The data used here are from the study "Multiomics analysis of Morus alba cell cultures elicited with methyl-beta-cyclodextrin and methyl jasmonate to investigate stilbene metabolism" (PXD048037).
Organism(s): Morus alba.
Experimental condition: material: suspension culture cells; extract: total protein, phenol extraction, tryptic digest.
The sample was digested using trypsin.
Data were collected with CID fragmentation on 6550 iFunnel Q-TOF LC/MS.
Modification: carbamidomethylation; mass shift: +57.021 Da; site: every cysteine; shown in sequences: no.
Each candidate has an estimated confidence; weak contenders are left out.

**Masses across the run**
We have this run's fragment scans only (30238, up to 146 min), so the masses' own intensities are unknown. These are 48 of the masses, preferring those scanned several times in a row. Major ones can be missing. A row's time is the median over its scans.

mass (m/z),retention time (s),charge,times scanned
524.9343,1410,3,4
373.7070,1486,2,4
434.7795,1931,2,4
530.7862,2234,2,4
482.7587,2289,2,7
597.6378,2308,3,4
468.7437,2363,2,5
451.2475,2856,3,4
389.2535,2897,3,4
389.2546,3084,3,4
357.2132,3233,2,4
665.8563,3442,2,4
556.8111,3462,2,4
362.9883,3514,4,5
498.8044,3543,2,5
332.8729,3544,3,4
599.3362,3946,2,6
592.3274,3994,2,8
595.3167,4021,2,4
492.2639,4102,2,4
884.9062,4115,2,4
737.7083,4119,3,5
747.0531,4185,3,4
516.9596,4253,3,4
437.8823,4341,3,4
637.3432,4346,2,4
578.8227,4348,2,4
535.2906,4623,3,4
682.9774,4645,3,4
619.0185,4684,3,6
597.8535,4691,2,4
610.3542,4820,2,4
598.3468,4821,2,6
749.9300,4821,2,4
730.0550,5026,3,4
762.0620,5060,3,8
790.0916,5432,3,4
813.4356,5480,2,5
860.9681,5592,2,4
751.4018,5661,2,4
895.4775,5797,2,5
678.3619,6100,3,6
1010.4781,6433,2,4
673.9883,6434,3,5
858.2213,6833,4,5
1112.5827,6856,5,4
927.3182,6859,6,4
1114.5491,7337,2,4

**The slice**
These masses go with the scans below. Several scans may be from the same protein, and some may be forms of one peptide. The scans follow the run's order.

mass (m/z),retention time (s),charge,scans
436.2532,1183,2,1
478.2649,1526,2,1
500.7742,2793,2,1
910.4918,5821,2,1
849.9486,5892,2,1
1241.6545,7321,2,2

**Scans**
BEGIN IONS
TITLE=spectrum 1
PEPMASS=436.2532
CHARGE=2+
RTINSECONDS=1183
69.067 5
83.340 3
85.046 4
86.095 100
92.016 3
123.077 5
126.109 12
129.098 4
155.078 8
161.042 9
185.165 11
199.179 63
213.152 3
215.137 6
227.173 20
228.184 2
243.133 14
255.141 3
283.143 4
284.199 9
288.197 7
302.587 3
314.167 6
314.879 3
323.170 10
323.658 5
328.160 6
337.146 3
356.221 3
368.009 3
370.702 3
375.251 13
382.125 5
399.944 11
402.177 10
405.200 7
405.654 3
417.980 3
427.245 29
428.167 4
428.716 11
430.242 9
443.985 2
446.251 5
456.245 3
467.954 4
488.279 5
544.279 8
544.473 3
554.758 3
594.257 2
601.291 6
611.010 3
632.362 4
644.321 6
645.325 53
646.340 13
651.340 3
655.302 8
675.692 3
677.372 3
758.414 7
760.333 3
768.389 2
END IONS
Best candidate: ILTGGGTPR [strong, 90%]
Labelled peaks: 86.095 L/I immonium, 199.179 a2, 645.325 y7, 427.245 precursor-H2O^2, 227.173 b2, 323.170 y7^2, 430.242 y4, 544.279 y6, 758.414 y8, 215.137 int(LT), 314.167 y7-H2O^2, 255.141 y2-NH3, 370.702 y8-H2O^2

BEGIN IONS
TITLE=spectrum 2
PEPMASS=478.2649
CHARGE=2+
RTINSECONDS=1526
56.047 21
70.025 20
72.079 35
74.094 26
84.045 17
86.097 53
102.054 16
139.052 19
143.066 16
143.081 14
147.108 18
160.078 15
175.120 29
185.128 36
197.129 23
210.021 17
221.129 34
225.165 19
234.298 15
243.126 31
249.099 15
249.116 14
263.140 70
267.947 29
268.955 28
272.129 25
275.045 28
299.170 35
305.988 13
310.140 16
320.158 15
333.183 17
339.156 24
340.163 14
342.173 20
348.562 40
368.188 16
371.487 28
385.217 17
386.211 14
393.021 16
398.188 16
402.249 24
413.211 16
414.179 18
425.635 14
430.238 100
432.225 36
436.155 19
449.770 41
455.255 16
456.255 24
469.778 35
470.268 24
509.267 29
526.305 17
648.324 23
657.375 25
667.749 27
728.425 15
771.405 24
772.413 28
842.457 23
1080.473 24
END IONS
Best candidate: IANNLPSAR [strong, 90%]
Labelled peaks: 430.238 y4, 86.097 L/I immonium, 185.128 b2, 299.170 b3, 509.267 b5-NH3, 175.120 y1, 657.375 y6, 771.405 y7, 842.457 y8, 526.305 b5, 333.183 y3, 385.217 a4, 413.211 b4, 386.211 y7^2

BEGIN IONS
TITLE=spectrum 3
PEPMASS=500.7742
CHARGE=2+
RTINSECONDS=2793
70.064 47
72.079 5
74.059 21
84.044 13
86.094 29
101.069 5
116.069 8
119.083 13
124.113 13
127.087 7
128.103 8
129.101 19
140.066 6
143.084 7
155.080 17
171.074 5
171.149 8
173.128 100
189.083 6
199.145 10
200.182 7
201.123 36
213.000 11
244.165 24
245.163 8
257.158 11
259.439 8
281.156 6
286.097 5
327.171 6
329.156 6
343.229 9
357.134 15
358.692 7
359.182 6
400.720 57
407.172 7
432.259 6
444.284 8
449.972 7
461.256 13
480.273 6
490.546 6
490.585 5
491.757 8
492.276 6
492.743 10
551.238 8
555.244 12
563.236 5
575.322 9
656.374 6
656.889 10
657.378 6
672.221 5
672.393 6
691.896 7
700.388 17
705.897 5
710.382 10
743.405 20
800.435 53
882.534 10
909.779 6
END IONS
Best candidate: TVGPAMSLPK [strong, 90%]
Labelled peaks: 173.128 a2, 400.720 y8^2, 800.435 y8, 70.064 P immonium, 201.123 b2, 86.094 L/I immonium, 244.165 y2, 74.059 a1, 743.405 y7, 129.101 y1-H2O, 155.080 int(GP), 575.322 y5, 444.284 y4, 127.087 int(GP-CO), 72.079 V immonium

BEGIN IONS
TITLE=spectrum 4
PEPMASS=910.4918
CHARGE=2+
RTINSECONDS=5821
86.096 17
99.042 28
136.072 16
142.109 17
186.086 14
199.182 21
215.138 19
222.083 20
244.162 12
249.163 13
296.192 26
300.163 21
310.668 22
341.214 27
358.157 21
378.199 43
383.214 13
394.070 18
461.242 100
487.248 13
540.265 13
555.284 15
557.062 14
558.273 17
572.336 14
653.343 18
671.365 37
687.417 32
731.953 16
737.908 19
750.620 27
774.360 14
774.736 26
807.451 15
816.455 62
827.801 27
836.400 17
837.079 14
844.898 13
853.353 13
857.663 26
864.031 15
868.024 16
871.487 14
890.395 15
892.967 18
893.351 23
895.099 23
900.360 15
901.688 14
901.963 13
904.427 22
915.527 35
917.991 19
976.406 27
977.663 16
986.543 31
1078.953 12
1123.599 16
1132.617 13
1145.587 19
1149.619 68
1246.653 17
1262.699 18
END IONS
Best candidate: LTVDEIYAVELIGGATR [very strong, 99%]
Labelled peaks: 461.242 y5, 1149.619 y11, 816.455 y8, 671.365 b6, 915.527 y9, 687.417 y7, 986.543 y10, 341.214 int(LIGG), 296.192 b3-H2O, 358.157 int(DEI), 215.138 b2, 653.343 b6-H2O, 1262.699 y12, 558.273 b5, 1246.653 b11, 86.096 L/I immonium, 136.072 Y immonium, 186.086 int(GGA), 1132.617 y11-NH3, 540.265 b5-H2O, 901.963 precursor-NH3^2

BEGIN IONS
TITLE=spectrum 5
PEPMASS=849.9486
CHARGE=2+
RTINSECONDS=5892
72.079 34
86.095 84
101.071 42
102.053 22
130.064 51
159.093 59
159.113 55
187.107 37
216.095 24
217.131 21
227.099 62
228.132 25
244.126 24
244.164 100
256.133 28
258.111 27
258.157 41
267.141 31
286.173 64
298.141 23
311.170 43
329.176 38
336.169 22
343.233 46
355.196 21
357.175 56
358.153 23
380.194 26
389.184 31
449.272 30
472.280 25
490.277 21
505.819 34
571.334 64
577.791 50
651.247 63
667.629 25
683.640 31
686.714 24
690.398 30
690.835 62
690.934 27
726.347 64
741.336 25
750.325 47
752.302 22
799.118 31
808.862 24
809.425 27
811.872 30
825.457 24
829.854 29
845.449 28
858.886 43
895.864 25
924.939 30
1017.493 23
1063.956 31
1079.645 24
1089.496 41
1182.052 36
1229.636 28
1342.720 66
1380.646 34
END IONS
Best candidate: ADAVIEITEWVEVPK [very strong, 99%]
Labelled peaks: 244.164 y2, 86.095 L/I immonium, 1342.720 y11, 571.334 y5, 159.093 W immonium, 357.175 b4, 343.233 y3, 72.079 V immonium, 1229.636 y10, 258.111 b3, 472.280 y4

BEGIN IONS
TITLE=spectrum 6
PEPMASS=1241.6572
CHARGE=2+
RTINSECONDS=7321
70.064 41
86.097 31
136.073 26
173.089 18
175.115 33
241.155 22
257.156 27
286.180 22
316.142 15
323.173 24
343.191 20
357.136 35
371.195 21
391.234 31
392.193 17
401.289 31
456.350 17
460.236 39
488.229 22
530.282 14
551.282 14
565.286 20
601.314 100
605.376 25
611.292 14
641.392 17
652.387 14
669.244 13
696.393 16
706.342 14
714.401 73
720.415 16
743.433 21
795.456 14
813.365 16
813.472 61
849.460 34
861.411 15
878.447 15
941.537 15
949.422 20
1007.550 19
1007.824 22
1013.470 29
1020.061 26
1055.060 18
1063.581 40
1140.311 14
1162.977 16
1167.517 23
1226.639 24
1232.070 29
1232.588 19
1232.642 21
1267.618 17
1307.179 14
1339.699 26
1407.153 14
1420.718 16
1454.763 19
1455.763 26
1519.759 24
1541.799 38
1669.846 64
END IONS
Best candidate: ATSDLLLVQSDLYTLEDGFIIR [very strong, 99%]
Labelled peaks: 601.314 b6, 714.401 b7, 1669.846 y14, 813.472 b8, 1063.581 y9, 1541.799 y13, 357.136 b4-H2O, 849.460 y7, 86.097 L/I immonium, 401.289 y3, 136.073 Y immonium, 1455.763 y12 M+1, 605.376 y5, 1226.639 y10, 488.229 b5, 1232.642 precursor-H2O^2, 1454.763 y12, 696.393 b7-H2O, 720.415 y6, 941.537 b9, 795.456 b8-H2O

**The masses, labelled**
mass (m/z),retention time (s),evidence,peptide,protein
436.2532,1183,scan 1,ILTGGGTPR,"glucan endo-1,3-beta-D-glucosidase (W9S5Q0)"
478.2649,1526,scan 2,IANNLPSAR,"glucan endo-1,3-beta-D-glucosidase (W9S5Q0)"
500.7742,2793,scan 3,TVGPAMSLPK,Heat shock 70 kDa protein 17 (W9SM97)
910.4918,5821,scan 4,LTVDEIYAVELIGGATR,Heat shock 70 kDa protein 17 (W9SM97)
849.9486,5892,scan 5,ADAVIEITEWVEVPK,Heat shock 70 kDa protein 17 (W9SM97)
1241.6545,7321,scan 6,ATSDLLLVQSDLYTLEDGFIIR,UTP--glucose-1-phosphate uridylyltransferase (W9S3E1)

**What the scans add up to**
- Scans 1 and 2: 2 peptides of glucan endo-1,3-beta-D-glucosidase (L484_004825, W9S5Q0, Morus notabilis). These scans cover residues 29-37 and 290-298 of its 479 residues.
- Scans 3, 4 and 5: 3 peptides of Heat shock 70 kDa protein 17 (L484_017703, W9SM97, Morus notabilis). These scans cover residues 364-380, 541-555 and 631-640 of its 878 residues.